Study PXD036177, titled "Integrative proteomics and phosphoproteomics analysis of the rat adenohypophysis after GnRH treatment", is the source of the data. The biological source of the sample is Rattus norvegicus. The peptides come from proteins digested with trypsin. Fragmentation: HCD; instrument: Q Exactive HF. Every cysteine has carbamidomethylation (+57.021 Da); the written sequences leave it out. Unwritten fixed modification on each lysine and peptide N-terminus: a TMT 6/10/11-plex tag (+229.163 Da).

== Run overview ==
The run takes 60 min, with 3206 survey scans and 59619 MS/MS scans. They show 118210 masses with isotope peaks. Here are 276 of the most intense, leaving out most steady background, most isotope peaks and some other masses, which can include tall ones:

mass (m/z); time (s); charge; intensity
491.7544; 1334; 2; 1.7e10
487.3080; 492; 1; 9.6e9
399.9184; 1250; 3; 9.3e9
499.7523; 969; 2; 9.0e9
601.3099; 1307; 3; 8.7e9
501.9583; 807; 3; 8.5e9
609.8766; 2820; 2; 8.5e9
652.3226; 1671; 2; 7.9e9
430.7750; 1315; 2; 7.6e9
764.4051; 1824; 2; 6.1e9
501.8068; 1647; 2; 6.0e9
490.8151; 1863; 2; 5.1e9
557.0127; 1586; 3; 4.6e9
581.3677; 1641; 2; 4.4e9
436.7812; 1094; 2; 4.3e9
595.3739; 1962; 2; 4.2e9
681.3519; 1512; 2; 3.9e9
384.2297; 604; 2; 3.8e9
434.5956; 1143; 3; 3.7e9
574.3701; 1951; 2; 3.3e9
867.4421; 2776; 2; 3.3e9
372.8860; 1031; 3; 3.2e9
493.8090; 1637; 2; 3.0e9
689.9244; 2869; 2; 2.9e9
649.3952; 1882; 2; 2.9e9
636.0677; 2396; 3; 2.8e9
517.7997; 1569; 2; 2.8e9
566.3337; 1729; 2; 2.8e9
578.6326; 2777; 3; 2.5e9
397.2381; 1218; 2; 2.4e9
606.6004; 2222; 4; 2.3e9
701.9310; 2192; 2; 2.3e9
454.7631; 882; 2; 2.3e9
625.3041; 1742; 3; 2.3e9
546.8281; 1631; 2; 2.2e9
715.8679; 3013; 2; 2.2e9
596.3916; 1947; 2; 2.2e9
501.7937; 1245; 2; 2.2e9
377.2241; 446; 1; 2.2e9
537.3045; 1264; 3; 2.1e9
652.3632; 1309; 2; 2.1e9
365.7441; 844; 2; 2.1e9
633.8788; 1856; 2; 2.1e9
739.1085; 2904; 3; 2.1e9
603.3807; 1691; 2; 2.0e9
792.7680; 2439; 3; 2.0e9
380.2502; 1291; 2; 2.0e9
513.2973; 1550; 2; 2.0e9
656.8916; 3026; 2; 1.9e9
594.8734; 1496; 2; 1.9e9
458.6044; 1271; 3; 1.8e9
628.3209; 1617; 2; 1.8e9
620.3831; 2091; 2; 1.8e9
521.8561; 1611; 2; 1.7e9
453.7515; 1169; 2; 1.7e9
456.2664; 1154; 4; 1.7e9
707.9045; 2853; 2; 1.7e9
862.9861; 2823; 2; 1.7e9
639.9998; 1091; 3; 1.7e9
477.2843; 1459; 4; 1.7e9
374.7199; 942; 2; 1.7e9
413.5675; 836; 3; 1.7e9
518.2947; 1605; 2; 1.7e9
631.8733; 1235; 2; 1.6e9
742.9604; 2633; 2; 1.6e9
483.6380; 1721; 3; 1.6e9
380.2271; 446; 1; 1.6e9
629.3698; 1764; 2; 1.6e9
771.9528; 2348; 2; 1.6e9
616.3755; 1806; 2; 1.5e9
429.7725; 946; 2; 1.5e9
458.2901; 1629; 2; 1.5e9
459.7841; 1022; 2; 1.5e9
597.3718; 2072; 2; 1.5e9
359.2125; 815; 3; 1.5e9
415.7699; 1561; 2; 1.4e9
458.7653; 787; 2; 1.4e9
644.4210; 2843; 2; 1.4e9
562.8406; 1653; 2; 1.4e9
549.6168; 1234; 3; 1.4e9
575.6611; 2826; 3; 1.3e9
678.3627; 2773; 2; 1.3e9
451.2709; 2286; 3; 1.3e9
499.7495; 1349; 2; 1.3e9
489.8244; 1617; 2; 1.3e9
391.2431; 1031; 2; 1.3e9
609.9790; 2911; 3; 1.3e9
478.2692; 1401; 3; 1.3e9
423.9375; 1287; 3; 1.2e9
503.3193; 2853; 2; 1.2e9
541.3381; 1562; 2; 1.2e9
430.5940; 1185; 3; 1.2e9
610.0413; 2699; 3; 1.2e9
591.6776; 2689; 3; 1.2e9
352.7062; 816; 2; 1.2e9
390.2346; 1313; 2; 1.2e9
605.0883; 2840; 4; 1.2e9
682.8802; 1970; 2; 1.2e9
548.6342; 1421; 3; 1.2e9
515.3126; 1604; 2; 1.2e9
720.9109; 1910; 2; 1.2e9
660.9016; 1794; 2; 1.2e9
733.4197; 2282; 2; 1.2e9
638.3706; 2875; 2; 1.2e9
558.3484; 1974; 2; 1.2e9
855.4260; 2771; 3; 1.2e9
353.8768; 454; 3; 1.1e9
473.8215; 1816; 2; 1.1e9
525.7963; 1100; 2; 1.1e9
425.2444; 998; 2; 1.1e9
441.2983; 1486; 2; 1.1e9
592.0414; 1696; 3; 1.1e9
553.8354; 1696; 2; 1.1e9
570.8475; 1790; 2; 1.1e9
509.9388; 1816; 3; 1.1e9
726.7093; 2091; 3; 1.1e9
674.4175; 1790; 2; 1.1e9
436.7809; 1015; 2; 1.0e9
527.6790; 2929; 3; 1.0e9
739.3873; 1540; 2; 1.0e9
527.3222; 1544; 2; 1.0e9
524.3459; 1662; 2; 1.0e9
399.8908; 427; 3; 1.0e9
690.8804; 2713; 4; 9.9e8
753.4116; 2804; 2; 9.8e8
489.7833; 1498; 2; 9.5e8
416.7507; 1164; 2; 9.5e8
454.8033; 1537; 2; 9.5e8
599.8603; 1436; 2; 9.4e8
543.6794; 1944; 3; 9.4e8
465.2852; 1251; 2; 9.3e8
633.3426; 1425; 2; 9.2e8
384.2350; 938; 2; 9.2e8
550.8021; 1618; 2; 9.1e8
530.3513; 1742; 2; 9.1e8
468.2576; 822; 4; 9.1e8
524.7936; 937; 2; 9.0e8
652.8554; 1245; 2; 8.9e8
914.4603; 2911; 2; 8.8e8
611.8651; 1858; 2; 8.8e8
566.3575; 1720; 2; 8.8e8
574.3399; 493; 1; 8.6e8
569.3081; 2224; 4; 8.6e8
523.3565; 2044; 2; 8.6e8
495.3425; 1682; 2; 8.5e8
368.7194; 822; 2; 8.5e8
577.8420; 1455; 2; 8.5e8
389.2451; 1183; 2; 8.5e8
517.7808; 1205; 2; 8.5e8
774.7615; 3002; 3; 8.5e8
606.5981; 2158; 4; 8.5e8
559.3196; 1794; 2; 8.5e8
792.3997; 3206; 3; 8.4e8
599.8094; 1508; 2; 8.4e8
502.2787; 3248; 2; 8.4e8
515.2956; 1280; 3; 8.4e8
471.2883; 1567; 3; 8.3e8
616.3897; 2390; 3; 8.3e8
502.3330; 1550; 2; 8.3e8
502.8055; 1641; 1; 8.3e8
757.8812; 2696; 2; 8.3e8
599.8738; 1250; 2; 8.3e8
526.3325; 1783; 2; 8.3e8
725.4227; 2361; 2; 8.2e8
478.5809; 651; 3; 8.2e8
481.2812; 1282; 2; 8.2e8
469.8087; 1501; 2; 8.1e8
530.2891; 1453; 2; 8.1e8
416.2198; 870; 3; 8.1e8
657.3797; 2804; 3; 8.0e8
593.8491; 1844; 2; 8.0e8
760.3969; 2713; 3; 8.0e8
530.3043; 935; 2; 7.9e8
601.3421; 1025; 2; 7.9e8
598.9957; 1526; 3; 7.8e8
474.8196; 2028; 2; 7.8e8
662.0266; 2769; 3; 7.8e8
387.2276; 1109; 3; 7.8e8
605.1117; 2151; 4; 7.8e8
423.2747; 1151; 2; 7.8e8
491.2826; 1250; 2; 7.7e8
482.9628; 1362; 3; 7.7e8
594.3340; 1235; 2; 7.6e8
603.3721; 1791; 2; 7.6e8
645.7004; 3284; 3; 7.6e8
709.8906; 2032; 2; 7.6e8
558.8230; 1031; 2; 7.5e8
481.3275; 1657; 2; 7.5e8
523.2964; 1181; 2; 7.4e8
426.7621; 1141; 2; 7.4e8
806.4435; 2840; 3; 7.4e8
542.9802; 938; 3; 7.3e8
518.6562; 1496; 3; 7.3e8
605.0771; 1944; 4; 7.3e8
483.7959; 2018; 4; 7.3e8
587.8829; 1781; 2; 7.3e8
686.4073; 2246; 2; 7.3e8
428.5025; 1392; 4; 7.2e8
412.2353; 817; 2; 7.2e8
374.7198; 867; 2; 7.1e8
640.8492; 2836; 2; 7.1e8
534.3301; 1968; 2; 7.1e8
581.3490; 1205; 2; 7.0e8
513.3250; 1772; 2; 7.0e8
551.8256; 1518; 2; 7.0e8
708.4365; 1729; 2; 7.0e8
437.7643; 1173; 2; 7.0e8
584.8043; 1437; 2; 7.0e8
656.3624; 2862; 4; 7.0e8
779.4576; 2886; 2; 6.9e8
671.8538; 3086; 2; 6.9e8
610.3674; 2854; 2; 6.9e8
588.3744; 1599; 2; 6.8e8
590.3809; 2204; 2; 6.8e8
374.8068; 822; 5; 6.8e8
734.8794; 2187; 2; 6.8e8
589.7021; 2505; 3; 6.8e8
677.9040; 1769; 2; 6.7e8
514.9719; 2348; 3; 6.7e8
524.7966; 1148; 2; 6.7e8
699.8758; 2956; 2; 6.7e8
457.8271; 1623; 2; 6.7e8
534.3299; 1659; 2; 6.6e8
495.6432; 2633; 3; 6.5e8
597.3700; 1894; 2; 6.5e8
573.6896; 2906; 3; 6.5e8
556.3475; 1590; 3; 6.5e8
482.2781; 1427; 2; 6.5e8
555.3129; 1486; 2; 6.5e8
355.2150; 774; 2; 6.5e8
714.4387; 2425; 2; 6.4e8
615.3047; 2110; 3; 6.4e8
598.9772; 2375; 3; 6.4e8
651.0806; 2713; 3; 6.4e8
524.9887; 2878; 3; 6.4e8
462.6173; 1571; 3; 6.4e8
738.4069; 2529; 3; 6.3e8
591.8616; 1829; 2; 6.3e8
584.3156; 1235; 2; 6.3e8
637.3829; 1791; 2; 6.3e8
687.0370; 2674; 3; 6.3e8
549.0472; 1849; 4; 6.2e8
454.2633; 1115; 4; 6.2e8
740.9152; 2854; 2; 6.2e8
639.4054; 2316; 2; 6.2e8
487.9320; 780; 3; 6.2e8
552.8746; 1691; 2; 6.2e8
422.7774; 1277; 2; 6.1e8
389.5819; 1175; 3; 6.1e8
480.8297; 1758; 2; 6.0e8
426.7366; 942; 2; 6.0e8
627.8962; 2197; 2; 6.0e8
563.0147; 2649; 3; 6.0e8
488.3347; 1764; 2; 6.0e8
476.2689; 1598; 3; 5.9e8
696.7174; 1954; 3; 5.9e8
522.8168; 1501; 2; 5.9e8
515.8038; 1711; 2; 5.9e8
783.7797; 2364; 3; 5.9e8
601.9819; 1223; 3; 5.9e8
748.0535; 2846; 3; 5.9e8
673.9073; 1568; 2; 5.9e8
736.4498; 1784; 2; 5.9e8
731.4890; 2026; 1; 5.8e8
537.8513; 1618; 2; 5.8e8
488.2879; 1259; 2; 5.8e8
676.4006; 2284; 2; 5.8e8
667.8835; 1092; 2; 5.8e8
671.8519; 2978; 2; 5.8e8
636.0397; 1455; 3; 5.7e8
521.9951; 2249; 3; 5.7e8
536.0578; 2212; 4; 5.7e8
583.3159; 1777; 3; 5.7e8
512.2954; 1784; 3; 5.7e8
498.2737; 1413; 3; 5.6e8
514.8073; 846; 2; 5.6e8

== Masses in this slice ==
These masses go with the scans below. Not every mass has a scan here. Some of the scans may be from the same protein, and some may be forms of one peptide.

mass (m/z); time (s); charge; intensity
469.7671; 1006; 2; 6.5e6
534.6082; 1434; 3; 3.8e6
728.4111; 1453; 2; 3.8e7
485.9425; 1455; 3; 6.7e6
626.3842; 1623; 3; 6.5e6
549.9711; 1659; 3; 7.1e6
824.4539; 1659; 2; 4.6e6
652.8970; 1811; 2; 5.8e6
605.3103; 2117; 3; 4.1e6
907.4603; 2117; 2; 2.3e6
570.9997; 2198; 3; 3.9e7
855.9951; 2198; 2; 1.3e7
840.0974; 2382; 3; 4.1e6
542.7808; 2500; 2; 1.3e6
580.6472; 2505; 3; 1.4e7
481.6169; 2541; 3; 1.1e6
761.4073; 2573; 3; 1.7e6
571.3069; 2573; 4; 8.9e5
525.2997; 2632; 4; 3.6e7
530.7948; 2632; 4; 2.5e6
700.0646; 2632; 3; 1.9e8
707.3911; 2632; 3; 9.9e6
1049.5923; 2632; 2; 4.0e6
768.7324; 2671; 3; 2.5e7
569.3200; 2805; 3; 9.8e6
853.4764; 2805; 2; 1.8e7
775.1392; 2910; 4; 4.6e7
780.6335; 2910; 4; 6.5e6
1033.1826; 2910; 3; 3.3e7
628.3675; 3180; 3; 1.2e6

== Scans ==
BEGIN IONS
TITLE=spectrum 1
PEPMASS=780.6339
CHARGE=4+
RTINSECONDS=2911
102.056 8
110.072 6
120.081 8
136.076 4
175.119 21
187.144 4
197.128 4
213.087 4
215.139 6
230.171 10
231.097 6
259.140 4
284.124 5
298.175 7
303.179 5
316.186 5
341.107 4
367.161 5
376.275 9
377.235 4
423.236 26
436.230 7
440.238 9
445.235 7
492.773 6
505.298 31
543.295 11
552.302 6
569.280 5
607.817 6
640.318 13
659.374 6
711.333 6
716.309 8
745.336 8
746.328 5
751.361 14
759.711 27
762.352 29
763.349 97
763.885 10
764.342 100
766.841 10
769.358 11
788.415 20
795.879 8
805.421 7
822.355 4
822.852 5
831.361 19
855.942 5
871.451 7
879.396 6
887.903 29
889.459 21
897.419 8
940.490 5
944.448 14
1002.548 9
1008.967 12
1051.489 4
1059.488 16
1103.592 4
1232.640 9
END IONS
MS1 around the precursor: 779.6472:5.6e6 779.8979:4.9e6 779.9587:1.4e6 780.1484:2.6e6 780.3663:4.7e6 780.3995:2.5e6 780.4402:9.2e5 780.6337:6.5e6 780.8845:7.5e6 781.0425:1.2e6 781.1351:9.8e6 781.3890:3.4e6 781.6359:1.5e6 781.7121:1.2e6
Sequence: unidentified

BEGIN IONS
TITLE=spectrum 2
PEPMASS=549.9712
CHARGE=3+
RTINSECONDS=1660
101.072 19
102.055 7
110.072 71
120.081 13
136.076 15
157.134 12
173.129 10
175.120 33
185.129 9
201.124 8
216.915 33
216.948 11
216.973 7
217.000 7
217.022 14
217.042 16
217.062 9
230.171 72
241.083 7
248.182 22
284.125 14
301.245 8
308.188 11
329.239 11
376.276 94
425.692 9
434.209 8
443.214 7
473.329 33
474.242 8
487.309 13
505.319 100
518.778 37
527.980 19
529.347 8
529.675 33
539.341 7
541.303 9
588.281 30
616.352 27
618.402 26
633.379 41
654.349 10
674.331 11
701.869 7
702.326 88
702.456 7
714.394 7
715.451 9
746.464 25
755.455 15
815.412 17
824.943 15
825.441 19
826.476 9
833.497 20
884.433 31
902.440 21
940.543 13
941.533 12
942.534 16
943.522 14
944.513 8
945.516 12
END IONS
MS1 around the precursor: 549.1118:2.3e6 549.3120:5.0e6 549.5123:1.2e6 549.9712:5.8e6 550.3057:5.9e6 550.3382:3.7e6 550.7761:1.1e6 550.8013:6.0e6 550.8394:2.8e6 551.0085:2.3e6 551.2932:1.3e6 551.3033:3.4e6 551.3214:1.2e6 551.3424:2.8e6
Sequence: EDNNLSLQEK
Conf.: very strong, 99%
From: IQ motif containing GTPase activating protein 1 (Iqgap1, A0A8I6AJK7)
Peak assignments:
Imm-Q: 101.07
Imm-E: 102.06
whole tag: 230.17
y3-H2O++: 308.19
y1: 376.28
b2: 474.24
y2-H2O: 487.31
y2: 505.32
b3: 588.28
y3-NH3: 616.35
y3: 633.38
a4: 674.33
b4: 702.33
y4: 746.46
b5: 815.41
y5: 833.50
b6-H2O: 884.43
b6: 902.44

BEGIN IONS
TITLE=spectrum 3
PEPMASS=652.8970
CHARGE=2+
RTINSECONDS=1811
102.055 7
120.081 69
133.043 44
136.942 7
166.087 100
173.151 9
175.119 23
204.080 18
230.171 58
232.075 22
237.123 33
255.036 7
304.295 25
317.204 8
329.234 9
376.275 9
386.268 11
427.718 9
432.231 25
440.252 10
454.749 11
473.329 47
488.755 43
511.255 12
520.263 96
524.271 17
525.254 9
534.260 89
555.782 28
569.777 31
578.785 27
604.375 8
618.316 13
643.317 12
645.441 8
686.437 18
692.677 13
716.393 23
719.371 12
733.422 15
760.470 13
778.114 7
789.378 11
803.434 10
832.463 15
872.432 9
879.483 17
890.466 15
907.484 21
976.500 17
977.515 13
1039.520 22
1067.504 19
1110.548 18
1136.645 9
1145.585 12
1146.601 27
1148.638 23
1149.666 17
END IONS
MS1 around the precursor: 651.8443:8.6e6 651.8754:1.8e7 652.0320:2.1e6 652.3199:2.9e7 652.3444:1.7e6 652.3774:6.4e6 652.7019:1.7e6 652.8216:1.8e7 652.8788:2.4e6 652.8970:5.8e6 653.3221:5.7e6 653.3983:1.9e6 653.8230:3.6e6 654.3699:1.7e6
Sequence: SDISSLPK
Conf.: strong, 90%
From: UPF0688 protein C1orf174 homolog (Q5M951)
Peak assignments:
whole tag: 230.17
b1: 317.20
y1: 376.28
b2: 432.23
y2: 473.33
b5: 719.37
y5: 760.47
b6: 832.46

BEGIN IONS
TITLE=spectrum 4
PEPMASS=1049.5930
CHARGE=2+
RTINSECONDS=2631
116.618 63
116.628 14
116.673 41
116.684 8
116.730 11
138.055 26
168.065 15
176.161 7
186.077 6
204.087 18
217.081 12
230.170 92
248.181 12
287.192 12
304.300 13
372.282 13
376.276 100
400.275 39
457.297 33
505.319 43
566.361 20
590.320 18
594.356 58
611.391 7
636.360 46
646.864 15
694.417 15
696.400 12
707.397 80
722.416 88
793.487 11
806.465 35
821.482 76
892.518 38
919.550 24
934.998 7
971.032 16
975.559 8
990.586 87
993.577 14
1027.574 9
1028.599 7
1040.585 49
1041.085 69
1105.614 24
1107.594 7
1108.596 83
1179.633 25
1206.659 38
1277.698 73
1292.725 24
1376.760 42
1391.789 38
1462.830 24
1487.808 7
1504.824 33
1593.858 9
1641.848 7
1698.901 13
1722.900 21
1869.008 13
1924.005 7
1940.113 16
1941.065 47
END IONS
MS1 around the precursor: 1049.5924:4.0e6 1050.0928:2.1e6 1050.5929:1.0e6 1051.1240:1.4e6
Sequence: GLGHQVATDALVAMEK
Conf.: very strong, 99%
From: RNA-splicing ligase RtcB homolog (Rtcb, Q6AYT3)
Peak assignments:
internal TD: 217.08
whole tag: 230.17
b1: 287.19
a2: 372.28
y1: 376.28
b2: 400.28
b3: 457.30
y2: 505.32
a4: 566.36
b10++: 590.32
b4: 594.36
y3: 636.36
b11++: 646.86
a5: 694.42
b12++: 696.40
y4: 707.40
b5: 722.42
a6: 793.49
y5: 806.47
b6: 821.48
b7: 892.52
y6: 919.55
b8-H2O: 975.56
y7: 990.59
b8: 993.58
precursor-H2O++: 1040.59
precursor-NH3++: 1041.09
y8: 1105.61
b9: 1108.60
b10: 1179.63
y9: 1206.66
y10: 1277.70
b11: 1292.73
y11: 1376.76
b12: 1391.79
b13: 1462.83
y12-NH3: 1487.81
y12: 1504.82
b14: 1593.86
y14: 1698.90
b15: 1722.90

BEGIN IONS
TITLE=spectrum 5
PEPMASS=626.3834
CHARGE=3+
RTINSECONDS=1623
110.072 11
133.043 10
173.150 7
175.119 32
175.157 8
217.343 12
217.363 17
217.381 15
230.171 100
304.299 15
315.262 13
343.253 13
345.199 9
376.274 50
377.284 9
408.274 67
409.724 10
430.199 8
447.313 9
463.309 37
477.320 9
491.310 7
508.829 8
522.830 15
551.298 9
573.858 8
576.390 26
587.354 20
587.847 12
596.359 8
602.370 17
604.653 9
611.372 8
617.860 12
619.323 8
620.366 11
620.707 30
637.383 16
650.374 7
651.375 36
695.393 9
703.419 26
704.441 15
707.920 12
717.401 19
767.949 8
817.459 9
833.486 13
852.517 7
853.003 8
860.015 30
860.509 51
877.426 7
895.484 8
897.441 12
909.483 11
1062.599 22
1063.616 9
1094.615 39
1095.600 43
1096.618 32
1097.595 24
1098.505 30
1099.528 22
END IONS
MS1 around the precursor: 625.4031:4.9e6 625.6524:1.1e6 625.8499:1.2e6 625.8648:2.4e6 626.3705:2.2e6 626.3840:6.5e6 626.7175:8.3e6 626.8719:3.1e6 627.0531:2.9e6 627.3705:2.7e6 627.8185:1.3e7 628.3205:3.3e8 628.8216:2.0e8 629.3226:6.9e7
Sequence: LKDTQEQLSK
Conf.: very strong, 99%
From: Rho-associated protein kinase 2 (Rock2, Q62868)
Peak assignments:
whole tag: 230.17
a1: 315.26
b1: 343.25
y1: 376.27
b3++: 408.27
y2: 463.31
b5++: 522.83
y3: 576.39
b6++: 587.35
precursor-NH3+++: 620.71
b7++: 651.38
y4: 704.44
b8++: 707.92
y9++: 767.95
y5: 833.49
y7: 1062.60

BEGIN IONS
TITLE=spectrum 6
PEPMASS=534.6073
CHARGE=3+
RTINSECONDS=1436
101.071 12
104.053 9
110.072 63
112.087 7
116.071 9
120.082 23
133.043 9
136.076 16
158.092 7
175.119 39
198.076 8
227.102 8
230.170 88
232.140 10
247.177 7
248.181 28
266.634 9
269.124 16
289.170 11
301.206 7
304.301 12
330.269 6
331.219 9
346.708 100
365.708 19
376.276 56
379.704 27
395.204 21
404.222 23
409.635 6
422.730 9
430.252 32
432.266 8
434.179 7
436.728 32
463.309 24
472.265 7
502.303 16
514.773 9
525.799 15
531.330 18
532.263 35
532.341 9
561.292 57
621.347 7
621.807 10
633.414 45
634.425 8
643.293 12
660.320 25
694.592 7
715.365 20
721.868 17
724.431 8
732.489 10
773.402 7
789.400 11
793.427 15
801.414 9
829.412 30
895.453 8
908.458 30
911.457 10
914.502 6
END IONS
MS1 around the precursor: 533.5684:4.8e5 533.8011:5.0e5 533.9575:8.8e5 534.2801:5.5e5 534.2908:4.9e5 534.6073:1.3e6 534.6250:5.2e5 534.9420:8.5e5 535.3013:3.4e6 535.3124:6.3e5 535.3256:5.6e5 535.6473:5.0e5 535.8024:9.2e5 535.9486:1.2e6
Sequence: AEMPGNLQHYGR
Conf.: very strong, 99%
From: CCZ1 homolog, vacuolar protein trafficking and biogenesis associated (Ccz1, A0A0G2JUB1)
Peak assignments:
Imm-Q: 101.07
Imm-M: 104.05
Imm-H: 110.07
Imm-R-NH3: 112.09
Imm-Y: 136.08
y1-NH3: 158.09
y1: 175.12
whole tag: 230.17
y2: 232.14
y4++: 266.63
internal PGN: 269.12
b1: 301.21
y3: 395.20
b2: 430.25
y4: 532.26
b3: 561.29
y5-NH3: 643.29
y5: 660.32
b5: 715.37
y6: 773.40
a6: 801.41
b6: 829.41

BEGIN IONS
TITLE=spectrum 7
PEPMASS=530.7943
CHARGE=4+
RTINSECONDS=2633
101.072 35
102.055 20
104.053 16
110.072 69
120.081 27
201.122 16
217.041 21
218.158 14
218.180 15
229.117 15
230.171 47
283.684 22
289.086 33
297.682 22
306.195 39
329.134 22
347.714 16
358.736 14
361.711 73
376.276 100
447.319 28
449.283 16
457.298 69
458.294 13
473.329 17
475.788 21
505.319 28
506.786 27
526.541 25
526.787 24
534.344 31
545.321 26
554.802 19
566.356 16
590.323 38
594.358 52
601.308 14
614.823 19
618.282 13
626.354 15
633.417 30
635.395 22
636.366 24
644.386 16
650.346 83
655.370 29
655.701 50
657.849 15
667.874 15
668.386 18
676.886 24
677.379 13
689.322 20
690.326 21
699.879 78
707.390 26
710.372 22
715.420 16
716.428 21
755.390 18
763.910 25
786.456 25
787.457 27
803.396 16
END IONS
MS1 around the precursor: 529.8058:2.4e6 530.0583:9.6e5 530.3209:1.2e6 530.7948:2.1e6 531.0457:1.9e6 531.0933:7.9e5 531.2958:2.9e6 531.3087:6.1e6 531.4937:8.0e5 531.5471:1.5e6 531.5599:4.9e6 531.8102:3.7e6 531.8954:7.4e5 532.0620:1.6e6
Sequence: not identified

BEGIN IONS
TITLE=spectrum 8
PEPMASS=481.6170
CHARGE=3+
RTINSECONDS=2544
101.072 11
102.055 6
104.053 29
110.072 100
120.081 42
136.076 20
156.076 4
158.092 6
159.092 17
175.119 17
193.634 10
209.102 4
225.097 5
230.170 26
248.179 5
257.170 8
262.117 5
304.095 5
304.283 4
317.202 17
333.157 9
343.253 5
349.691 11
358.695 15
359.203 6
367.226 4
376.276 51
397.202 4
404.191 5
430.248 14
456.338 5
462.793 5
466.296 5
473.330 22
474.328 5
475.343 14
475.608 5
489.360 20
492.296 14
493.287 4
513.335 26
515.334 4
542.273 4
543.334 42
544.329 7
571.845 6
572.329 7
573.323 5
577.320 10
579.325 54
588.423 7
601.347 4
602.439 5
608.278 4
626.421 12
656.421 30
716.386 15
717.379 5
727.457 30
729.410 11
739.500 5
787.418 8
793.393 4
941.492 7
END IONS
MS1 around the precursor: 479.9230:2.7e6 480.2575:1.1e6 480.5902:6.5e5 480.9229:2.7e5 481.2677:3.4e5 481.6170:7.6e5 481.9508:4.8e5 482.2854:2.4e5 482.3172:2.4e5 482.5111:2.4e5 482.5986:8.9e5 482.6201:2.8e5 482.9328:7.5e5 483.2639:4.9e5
Sequence: EALLAHSFLGR
Conf.: very strong, 99%
From: Transmembrane protein 143 (Tmem143, D3ZSD8)
Peak assignments:
Imm-E: 102.06
Imm-H: 110.07
Imm-F: 120.08
y1-NH3: 158.09
y1: 175.12
internal AH: 209.10
internal HS: 225.10
whole tag: 230.17
y6-H2O++: 349.69
y6++: 358.70
b2: 430.25
precursor-H2O+++: 475.61
y4: 492.30
a3: 515.33
b3: 543.33
y5: 579.33
b4: 656.42
y6: 716.39
b5: 727.46
y7: 787.42

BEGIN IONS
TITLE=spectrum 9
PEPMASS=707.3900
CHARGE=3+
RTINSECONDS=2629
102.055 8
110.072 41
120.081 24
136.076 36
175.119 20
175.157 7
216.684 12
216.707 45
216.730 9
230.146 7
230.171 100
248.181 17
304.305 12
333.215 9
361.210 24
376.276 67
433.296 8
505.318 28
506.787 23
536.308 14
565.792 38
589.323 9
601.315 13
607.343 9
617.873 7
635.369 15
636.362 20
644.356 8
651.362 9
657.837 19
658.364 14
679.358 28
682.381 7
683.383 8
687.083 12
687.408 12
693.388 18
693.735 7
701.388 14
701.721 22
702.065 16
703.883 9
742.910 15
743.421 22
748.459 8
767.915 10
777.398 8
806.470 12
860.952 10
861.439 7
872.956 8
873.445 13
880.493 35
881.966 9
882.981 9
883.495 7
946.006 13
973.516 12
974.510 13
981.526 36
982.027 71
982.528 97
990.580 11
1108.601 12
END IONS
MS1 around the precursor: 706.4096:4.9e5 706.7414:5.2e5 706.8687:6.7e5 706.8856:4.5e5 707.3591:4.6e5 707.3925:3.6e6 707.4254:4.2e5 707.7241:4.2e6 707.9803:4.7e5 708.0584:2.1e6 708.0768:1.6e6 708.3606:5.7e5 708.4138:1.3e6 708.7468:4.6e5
Sequence: GLGHQVATDALVAMEK with a sodium ion in place of a proton (+21.982 Da); the site is not settled
Conf.: weak, 40%
From: RNA-splicing ligase RtcB homolog (Rtcb, Q6AYT3), if the peptide is right
Peak assignments:
Imm-E: 102.06
Imm-H: 110.07
whole tag: 230.17
y1: 376.28
y2: 505.32
b9++: 565.79
b10++: 601.32
y3: 636.36
precursor-H2O+++: 701.39
precursor-NH3+++: 701.72
b13++: 742.91
y5: 806.47
y14++: 860.95
b15++: 872.96
y7: 990.58

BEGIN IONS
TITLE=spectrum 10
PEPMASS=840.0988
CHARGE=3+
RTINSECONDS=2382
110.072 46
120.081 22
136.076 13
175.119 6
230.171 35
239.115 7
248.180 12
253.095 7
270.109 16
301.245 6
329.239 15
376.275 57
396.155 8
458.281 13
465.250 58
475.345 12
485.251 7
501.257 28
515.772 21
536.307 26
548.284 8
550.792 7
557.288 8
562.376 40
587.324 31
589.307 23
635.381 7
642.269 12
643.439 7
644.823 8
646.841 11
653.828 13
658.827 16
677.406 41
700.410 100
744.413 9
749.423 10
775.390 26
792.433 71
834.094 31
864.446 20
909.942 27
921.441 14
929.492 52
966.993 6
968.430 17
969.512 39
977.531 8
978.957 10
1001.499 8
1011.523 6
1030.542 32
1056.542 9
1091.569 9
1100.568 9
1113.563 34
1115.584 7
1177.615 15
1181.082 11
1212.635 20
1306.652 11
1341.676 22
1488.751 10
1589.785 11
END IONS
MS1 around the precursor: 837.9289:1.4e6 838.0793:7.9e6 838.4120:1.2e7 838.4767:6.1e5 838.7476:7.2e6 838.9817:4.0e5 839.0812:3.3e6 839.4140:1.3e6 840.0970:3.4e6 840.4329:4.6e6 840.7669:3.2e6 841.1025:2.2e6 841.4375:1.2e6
Sequence: VEELPGDSGVEFTHDDSVK
Conf.: very strong, 99%
From: F-box protein 2 (Fbxo2, A0A8I6A9Y7)
Peak assignments:
Imm-H: 110.07
Imm-F: 120.08
whole tag: 230.17
internal TH: 239.12
internal HD: 253.10
internal PGD: 270.11
a1: 301.25
b1: 329.24
y1: 376.28
b2: 458.28
y6++: 465.25
y2: 475.35
y7++: 515.77
y3: 562.38
b3: 587.32
y8++: 589.31
y9-H2O++: 644.82
y9++: 653.83
y4: 677.41
b4: 700.41
y12++: 775.39
y5: 792.43
precursor-H2O+++: 834.09
y15++: 909.94
b15++: 921.44
y6: 929.49
b7: 969.51
b16++: 978.96
y7: 1030.54
b8: 1056.54
b9: 1113.56
y8: 1177.62
b10: 1212.64
y9: 1306.65
b11: 1341.68
b12: 1488.75
b13: 1589.79

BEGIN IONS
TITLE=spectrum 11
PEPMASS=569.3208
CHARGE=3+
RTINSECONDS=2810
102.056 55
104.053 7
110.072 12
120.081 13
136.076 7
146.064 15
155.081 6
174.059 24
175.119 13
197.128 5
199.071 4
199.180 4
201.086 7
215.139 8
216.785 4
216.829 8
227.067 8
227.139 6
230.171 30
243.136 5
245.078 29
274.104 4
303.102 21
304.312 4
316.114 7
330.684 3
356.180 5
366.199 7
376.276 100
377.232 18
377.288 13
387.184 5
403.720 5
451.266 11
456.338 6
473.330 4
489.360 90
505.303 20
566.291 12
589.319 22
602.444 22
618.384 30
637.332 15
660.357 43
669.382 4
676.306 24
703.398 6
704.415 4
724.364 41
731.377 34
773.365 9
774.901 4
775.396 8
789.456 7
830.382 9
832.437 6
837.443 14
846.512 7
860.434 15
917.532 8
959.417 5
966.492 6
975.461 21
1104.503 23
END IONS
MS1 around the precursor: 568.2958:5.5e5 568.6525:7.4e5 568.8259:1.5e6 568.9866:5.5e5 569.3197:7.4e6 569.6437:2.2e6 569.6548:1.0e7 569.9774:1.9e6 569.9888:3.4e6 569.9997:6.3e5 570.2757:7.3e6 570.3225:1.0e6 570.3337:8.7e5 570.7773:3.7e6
Sequence: FPDAAEDELLK
Conf.: very strong, 99%
From: IQ motif containing GTPase activating protein 1 (Iqgap1, A0A8I6AJK7)
Peak assignments:
Imm-E: 102.06
Imm-F: 120.08
whole tag: 230.17
internal AED: 316.11
y1: 376.28
y2: 489.36
b3: 589.32
y3: 602.44
b4: 660.36
a6: 832.44
y5: 846.51
b6: 860.43
b7: 975.46
b8: 1104.50

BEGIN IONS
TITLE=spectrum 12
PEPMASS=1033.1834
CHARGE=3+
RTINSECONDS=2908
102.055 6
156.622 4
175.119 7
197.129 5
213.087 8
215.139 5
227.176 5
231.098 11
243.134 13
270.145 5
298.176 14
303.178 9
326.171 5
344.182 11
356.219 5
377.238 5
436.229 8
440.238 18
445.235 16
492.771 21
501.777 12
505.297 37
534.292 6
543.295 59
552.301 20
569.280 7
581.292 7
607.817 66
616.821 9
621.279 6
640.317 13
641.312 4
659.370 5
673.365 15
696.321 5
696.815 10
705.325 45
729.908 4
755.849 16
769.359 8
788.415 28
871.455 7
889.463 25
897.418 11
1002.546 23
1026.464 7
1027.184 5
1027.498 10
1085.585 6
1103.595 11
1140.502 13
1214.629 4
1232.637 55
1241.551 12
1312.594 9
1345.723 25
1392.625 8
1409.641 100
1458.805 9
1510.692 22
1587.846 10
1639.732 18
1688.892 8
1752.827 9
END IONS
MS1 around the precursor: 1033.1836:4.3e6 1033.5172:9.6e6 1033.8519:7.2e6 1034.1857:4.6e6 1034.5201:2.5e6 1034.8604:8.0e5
Sequence: FQPGETLTEILETPATNEQEAEHQR
Conf.: very strong, 99%
From: IQ motif containing GTPase activating protein 1 (Iqgap1, A0A8I6AJK7)
Peak assignments:
Imm-E: 102.06
y1: 175.12
internal TL-H2O: 197.13
internal ET-H2O: 213.09
internal TL: 215.14
internal IL: 227.18
internal ET: 231.10
internal EI: 243.13
internal TPA: 270.15
y2: 303.18
internal ETL-H2O: 326.17
internal ETL: 344.18
internal EIL: 356.22
b1: 377.24
y3: 440.24
b2: 505.30
y4: 569.28
y10++: 621.28
y5: 640.32
b4: 659.37
y12-H2O++: 696.32
y12-NH3++: 696.82
y12++: 705.33
y13++: 755.85
y6: 769.36
b5: 788.42
b6-H2O: 871.46
b6: 889.46
y7: 897.42
b7: 1002.55
y8: 1026.46
precursor-H2O+++: 1027.18
precursor-NH3+++: 1027.50
b8-H2O: 1085.59
b8: 1103.60
y9: 1140.50
b9-H2O: 1214.63
b9: 1232.64
y10: 1241.55
y11: 1312.59
b10: 1345.72
y12-NH3: 1392.63
y12: 1409.64
b11: 1458.81
y13: 1510.69
b12: 1587.85
y14: 1639.73
b13: 1688.89
y15: 1752.83

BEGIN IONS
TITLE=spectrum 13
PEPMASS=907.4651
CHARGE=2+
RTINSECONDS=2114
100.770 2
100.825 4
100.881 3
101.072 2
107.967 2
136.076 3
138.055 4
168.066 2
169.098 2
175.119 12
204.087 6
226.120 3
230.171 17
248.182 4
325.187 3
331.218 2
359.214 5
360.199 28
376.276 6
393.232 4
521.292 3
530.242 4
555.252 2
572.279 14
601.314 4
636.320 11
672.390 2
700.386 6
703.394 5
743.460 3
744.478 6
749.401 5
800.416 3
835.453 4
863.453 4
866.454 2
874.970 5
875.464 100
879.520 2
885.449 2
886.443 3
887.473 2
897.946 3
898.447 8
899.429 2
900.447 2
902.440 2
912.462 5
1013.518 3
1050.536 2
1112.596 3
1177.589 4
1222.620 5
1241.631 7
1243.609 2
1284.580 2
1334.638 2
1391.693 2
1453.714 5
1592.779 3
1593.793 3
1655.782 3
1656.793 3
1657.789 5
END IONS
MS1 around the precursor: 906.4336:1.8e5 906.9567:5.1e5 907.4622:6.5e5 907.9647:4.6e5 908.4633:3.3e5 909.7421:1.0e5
Sequence: EGGQVYGTM[Oxidation]GGMLIR
Conf.: weak, 45%
Alternative assignments: EGGQVYGTMGGM[Oxidation]LIR [weak, 40%]
From: Proteasome subunit beta type-9 (Psmb9, P28077)
Peak assignments for the leading candidate:
Imm-Q: 101.07
Imm-Y: 136.08
y1: 175.12
whole tag: 230.17
a1: 331.22
b1: 359.21
b4: 601.31
a5: 672.39
b5: 700.39
a6: 835.45
b6: 863.45
precursor-CH4SO++: 875.46
precursor-H2O++: 898.45

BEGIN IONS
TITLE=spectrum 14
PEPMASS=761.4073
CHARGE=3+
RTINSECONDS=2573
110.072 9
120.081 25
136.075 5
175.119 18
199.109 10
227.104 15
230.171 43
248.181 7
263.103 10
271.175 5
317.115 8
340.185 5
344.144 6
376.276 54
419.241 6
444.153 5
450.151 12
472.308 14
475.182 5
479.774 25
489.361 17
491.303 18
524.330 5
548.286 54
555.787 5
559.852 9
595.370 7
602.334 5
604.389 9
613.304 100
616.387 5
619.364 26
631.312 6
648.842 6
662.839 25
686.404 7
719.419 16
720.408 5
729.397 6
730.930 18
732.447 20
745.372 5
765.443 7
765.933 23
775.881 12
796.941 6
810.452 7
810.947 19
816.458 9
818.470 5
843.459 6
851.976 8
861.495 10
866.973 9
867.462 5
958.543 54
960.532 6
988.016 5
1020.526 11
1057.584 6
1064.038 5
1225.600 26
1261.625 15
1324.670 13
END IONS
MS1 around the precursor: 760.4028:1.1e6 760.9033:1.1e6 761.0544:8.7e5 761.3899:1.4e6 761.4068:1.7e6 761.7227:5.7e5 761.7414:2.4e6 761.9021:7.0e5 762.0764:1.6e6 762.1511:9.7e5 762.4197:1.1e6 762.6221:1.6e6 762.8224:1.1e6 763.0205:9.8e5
Sequence: RFFQAACDVPELQDK
Conf.: very strong, 99%
From: IQ motif containing GTPase activating protein 1 (Iqgap1, A0A8I6AJK7)
Peak assignments:
Imm-F: 120.08
internal PE-CO: 199.11
internal PE: 227.10
whole tag: 230.17
internal PEL: 340.19
y1: 376.28
y6++: 479.77
y2: 491.30
b7++: 555.79
y3-NH3: 602.33
b8++: 613.30
y3: 619.36
b9++: 662.84
y4: 732.45
b11++: 775.88
y5: 861.50
y6: 958.54
b8: 1225.60
b9: 1324.67

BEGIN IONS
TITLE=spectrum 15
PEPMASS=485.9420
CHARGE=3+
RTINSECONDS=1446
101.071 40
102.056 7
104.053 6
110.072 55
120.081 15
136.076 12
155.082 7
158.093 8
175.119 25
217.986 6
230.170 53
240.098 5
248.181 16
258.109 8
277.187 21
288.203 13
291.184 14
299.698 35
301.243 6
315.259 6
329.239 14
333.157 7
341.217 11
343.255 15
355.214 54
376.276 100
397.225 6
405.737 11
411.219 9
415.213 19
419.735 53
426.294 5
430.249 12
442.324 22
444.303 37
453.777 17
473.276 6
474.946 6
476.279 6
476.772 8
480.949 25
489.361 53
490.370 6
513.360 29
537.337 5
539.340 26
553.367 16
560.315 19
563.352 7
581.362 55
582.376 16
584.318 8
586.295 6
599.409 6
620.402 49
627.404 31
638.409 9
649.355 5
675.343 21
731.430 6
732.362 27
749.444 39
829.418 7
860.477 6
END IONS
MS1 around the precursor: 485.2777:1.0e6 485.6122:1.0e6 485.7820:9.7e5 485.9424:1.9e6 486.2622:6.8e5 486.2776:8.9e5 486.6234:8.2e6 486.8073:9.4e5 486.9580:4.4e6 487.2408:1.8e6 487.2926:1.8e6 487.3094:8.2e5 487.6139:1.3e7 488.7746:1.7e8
Sequence: VLANPGN[Deamidated]SQVAR
Conf.: very strong, 98%
From: Importin subunit beta-1 (Kpnb1, P52296)
Peak assignments:
Imm-Q: 101.07
y1-NH3: 158.09
y1: 175.12
whole tag: 230.17
a1: 301.24
b1: 329.24
y8++: 415.21
b2: 442.32
b3: 513.36
y5: 560.32
a4: 599.41
b4: 627.40
y6: 675.34
y7: 732.36
y8: 829.42

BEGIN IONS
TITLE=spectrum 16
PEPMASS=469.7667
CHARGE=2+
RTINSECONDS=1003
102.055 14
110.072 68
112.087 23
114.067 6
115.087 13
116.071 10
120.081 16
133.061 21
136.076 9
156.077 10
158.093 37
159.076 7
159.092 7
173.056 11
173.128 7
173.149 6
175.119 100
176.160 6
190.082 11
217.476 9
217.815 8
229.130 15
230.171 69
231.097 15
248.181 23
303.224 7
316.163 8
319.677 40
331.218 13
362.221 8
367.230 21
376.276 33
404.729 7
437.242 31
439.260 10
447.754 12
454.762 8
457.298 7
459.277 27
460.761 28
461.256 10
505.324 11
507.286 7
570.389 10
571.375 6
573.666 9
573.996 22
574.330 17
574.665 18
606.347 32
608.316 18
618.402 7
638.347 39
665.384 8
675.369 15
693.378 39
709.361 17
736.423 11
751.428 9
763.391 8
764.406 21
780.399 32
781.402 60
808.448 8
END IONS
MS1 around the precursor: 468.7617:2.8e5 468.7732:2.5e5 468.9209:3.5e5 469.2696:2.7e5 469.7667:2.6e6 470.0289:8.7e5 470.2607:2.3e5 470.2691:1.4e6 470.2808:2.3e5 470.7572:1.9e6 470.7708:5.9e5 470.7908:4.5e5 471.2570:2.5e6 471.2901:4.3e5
Sequence: TGAFSAR
Conf.: moderate, 75%
From: Ras-related protein Rab-43 (Rab43, Q53B90), if the peptide is right
Peak assignments:
Imm-R-NH3: 112.09
Imm-F: 120.08
y1-NH3: 158.09
y1: 175.12
y2-NH3: 229.13
whole tag: 230.17
a1: 303.22
y3-NH3: 316.16
b1: 331.22
b3: 459.28
precursor-H2O++: 460.76
precursor-NH3++: 461.26
b4: 606.35
y6: 608.32
a5: 665.38
b5-H2O: 675.37
b5: 693.38

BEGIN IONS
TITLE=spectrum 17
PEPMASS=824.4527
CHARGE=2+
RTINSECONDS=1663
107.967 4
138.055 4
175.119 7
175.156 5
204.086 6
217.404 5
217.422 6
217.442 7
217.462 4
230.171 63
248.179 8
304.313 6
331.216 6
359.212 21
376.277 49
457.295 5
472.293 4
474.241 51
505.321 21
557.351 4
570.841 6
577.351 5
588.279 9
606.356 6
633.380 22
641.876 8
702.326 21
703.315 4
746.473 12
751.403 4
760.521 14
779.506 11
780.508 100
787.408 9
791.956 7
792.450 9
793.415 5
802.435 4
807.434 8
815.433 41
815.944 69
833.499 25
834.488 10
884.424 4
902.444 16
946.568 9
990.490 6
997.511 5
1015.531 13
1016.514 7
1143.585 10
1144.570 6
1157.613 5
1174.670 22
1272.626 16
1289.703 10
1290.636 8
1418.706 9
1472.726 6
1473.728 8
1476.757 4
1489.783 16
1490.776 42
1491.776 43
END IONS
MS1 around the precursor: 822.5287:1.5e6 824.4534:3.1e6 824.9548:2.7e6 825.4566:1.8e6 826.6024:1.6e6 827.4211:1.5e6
Same neutral mass as scan 2, in a different charge state and at about the same time. The peaks in common include that scan's b3, b4, b6, y1, y2, y3, y4 and y5.
Sequence: EDNNLSLQEK
Conf.: very strong, 99%
From: IQ motif containing GTPase activating protein 1 (Iqgap1, A0A8I6AJK7)
Peak assignments:
whole tag: 230.17
a1: 331.22
b1: 359.21
y1: 376.28
b2: 474.24
y2: 505.32
b3: 588.28
y3: 633.38
b4: 702.33
y4: 746.47
precursor-H2O++: 815.43
precursor-NH3++: 815.94
y5: 833.50
b6-H2O: 884.42
b6: 902.44
y6: 946.57
b7-H2O: 997.51
b7: 1015.53
b8: 1143.59
y8: 1174.67
b9: 1272.63
y9: 1289.70

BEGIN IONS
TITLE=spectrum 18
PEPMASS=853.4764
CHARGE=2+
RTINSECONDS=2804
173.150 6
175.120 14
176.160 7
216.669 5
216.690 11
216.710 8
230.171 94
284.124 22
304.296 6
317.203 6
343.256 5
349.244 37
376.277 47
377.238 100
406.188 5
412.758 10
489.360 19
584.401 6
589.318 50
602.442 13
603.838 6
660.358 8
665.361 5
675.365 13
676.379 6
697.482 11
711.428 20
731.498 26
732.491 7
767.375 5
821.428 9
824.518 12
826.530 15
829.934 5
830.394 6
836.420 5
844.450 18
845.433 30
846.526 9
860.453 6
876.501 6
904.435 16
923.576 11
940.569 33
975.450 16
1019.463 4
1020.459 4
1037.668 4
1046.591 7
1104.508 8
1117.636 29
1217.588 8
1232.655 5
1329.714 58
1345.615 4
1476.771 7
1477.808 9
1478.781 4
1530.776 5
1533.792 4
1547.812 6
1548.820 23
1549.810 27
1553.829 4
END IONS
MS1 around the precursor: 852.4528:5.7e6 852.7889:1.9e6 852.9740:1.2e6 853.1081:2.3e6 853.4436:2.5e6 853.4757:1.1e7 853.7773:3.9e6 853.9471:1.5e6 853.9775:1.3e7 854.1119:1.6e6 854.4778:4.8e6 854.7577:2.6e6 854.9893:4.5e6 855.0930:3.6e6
Same neutral mass as scan 11, at another charge and at about the same time. The peaks in common include scan 11's b3, b4, b7, b8, y1, y2, y3 and y5.
Sequence: FPDAAEDELLK
Conf.: very strong, 99%
From: IQ motif containing GTPase activating protein 1 (Iqgap1, A0A8I6AJK7)
Peak assignments:
whole tag: 230.17
internal PDA: 284.12
a1: 349.24
y1: 376.28
b1: 377.24
y2: 489.36
b3: 589.32
y3: 602.44
b4: 660.36
y10++: 665.36
y4: 731.50
y5: 846.53
b7: 975.45
y7: 1046.59
b8: 1104.51
y8: 1117.64
b9: 1217.59
y9: 1232.66
y10: 1329.71

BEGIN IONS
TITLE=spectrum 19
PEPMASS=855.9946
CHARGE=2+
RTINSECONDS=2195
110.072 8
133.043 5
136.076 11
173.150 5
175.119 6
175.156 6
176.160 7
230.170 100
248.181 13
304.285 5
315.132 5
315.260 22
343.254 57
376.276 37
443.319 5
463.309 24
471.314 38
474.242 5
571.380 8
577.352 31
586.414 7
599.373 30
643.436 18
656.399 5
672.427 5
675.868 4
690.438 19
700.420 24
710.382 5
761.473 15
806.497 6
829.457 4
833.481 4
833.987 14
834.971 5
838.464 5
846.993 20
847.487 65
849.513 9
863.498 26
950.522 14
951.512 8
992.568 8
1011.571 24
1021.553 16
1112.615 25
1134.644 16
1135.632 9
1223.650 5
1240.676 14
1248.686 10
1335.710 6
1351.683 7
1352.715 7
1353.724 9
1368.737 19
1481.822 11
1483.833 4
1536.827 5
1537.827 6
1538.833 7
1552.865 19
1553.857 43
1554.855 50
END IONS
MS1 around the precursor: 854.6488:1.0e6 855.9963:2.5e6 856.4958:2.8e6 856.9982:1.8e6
Sequence: LQQTYSALNSK
Conf.: very strong, 99%
From: IQ motif containing GTPase activating protein 1 (Iqgap1, A0A8I6AJK7)
Peak assignments:
Imm-Y: 136.08
whole tag: 230.17
a1: 315.26
b1: 343.25
y1: 376.28
a2: 443.32
y2: 463.31
b2: 471.31
a3: 571.38
y3: 577.35
b3: 599.37
y4-H2O: 672.43
y10-H2O++: 675.87
y4: 690.44
b4: 700.42
y5: 761.47
precursor-H2O++: 846.99
precursor-NH3++: 847.49
b6: 950.52
y7: 1011.57
b7: 1021.55
y8: 1112.62
b8: 1134.64
y9-NH3: 1223.65
y9: 1240.68
b9: 1248.69
b10: 1335.71
y10: 1368.74

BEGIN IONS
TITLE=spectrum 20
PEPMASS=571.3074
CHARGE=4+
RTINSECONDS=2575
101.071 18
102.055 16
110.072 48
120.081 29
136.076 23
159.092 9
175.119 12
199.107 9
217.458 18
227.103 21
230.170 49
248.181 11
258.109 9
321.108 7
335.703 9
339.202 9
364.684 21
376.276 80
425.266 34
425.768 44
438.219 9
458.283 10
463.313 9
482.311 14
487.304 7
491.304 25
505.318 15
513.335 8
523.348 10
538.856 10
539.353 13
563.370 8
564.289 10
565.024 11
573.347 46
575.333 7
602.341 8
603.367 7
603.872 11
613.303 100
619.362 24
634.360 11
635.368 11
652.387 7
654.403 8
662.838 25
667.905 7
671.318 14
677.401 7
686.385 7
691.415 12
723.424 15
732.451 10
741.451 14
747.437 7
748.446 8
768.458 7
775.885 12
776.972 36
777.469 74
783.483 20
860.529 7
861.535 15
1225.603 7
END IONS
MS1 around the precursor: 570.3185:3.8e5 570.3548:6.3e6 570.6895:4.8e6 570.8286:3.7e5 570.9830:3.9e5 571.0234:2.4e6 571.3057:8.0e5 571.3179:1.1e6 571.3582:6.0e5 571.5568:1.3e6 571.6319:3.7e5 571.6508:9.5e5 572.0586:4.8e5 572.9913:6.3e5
Same neutral mass as scan 14, in a different charge state and at about the same time. Shared peaks include scan 14's b8, b8++, b9++, b11++, y1, y2, y3 and y4.
Sequence: RFFQAACDVPELQDK
Conf.: strong, 90%
From: IQ motif containing GTPase activating protein 1 (Iqgap1, A0A8I6AJK7)
Peak assignments:
Imm-Q: 101.07
Imm-E: 102.06
Imm-F: 120.08
whole tag: 230.17
y1: 376.28
y2: 491.30
y3-NH3: 602.34
b8++: 613.30
y3: 619.36
b9++: 662.84
y4: 732.45
b11++: 775.89
b8: 1225.60

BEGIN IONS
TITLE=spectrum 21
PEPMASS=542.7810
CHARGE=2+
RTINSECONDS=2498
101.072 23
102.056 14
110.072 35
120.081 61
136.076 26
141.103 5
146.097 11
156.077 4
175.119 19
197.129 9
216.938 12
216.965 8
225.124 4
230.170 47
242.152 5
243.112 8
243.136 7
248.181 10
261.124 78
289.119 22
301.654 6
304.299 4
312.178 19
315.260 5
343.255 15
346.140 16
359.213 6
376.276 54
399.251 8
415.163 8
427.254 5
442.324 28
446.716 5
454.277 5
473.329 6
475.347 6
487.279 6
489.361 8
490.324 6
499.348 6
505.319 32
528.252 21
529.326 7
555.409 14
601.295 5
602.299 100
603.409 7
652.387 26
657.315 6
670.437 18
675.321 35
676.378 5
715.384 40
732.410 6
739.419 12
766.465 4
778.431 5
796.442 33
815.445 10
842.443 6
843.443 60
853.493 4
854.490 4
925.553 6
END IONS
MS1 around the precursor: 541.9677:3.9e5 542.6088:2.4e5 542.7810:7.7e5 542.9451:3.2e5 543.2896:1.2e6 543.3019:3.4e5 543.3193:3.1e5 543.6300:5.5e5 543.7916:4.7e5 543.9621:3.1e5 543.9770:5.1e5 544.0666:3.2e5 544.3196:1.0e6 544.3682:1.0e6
Sequence: not identified

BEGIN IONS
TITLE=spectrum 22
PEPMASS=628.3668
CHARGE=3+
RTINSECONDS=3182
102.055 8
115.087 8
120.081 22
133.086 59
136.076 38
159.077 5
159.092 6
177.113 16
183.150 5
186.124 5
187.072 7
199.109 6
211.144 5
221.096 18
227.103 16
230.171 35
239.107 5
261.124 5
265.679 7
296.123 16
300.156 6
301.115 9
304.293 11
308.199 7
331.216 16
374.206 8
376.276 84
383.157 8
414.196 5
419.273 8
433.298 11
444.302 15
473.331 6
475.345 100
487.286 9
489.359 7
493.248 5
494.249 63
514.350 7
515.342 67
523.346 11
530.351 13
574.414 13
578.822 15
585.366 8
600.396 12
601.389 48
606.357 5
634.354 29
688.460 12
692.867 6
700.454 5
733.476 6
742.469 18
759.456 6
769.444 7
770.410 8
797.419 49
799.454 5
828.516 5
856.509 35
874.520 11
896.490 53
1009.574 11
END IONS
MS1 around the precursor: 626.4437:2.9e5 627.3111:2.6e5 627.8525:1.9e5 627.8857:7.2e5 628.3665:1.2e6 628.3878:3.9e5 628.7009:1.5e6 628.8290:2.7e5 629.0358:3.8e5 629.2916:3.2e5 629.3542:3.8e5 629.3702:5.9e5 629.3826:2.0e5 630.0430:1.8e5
Sequence: AWFYVLGENVVK
Conf.: very strong, 99%
From: WD repeat-containing protein 19 (Wdr19, F1LV01)
Peak assignments:
Imm-E: 102.06
Imm-F: 120.08
Imm-Y: 136.08
internal GE-CO: 159.08
Imm-W: 159.09
internal GE: 187.07
whole tag: 230.17
internal LGE: 300.16
internal GEN: 301.12
y1: 376.28
internal LGEN: 414.20
y2: 475.35
b2: 487.29
y3: 574.41
a3: 606.36
b3: 634.35
y4: 688.46
b4: 797.42
y6-H2O: 856.51
y6: 874.52
b5: 896.49
b6: 1009.57

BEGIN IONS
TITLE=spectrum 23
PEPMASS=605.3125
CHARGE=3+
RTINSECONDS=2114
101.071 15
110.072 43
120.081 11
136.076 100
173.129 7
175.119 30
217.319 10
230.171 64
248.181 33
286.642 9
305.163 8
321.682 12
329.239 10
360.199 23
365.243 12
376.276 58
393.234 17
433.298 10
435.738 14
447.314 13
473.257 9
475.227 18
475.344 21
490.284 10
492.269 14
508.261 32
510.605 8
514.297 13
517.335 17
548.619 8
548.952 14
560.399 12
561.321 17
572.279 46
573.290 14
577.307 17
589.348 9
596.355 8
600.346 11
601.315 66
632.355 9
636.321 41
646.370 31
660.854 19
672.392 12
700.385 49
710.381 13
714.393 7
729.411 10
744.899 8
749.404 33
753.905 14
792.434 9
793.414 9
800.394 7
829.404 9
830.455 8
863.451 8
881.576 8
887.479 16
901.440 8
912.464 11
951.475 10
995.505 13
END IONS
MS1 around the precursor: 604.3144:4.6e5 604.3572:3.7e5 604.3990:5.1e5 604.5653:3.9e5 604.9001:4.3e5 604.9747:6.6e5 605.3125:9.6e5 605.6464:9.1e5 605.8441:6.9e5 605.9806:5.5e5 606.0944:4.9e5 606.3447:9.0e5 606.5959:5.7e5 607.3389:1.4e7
Sequence: EGGQVYGTM[Oxidation]GGMLIR
Conf.: very strong, 99%
From: Proteasome subunit beta type-9 (Psmb9, P28077)
Peak assignments:
Imm-Q: 101.07
Imm-Y: 136.08
y1: 175.12
whole tag: 230.17
b3: 473.26
y5: 589.35
b4: 601.32
y6: 646.37
a5: 672.39
b5: 700.39
y7-CH4SO: 729.41
y7: 793.41
y8-CH4SO: 830.46
b6: 863.45
y9-CH4SO: 887.48
y9: 951.48

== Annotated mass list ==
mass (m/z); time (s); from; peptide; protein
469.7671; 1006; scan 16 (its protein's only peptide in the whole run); TGAFSAR (uncertain); Rab43, if the peptide is right (rests on one peptide)
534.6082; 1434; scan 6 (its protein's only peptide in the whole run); AEMPGNLQHYGR; Ccz1 (rests on one peptide)
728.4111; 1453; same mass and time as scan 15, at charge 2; VLANPGN[Deamidated]SQVAR; Kpnb1
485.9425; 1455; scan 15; VLANPGN[Deamidated]SQVAR; Kpnb1
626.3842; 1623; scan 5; LKDTQEQLSK; Rock2
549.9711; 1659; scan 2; EDNNLSLQEK; Iqgap1
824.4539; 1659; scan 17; EDNNLSLQEK; Iqgap1
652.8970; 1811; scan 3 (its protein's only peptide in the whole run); SDISSLPK; UPF0688 protein C1orf174 homolog (Q5M951) (rests on one peptide)
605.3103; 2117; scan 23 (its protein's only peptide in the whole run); EGGQVYGTM[Oxidation]GGMLIR; Psmb9 (rests on one peptide)
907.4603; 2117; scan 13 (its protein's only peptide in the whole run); EGGQVYGTM[Oxidation]GGMLIR (site uncertain); Psmb9 (rests on one peptide)
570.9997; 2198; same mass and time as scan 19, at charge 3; LQQTYSALNSK; Iqgap1
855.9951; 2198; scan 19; LQQTYSALNSK; Iqgap1
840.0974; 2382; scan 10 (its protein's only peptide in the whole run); VEELPGDSGVEFTHDDSVK; Fbxo2 (rests on one peptide)
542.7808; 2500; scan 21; unknown; -
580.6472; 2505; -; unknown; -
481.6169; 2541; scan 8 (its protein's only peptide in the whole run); EALLAHSFLGR; Tmem143 (rests on one peptide)
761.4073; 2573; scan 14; RFFQAACDVPELQDK; Iqgap1
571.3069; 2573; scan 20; RFFQAACDVPELQDK; Iqgap1
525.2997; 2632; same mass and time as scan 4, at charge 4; GLGHQVATDALVAMEK; Rtcb
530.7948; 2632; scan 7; unknown; -
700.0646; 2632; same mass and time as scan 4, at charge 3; GLGHQVATDALVAMEK; Rtcb
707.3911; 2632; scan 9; GLGHQVATDALVAMEK with a sodium ion in place of a proton (+21.982 Da); the site is not settled (only a guess); Rtcb, if the peptide is right
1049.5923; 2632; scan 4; GLGHQVATDALVAMEK; Rtcb
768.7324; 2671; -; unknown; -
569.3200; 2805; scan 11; FPDAAEDELLK; Iqgap1
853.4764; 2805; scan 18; FPDAAEDELLK; Iqgap1
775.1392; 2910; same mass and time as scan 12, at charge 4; FQPGETLTEILETPATNEQEAEHQR; Iqgap1
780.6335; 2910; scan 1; unknown; -
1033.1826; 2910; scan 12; FQPGETLTEILETPATNEQEAEHQR; Iqgap1
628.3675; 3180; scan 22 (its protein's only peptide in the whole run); AWFYVLGENVVK; Wdr19 (rests on one peptide)

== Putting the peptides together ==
- Scans 2, 11, 12, 14, 17, 18, 19 and 20: 5 peptides of IQ motif containing GTPase activating protein 1 (Iqgap1, A0A8I6AJK7). These scans cover residues 1294-1304, 1383-1397, 1517-1541, 1565-1574 and 1625-1635 of its 1776 residues.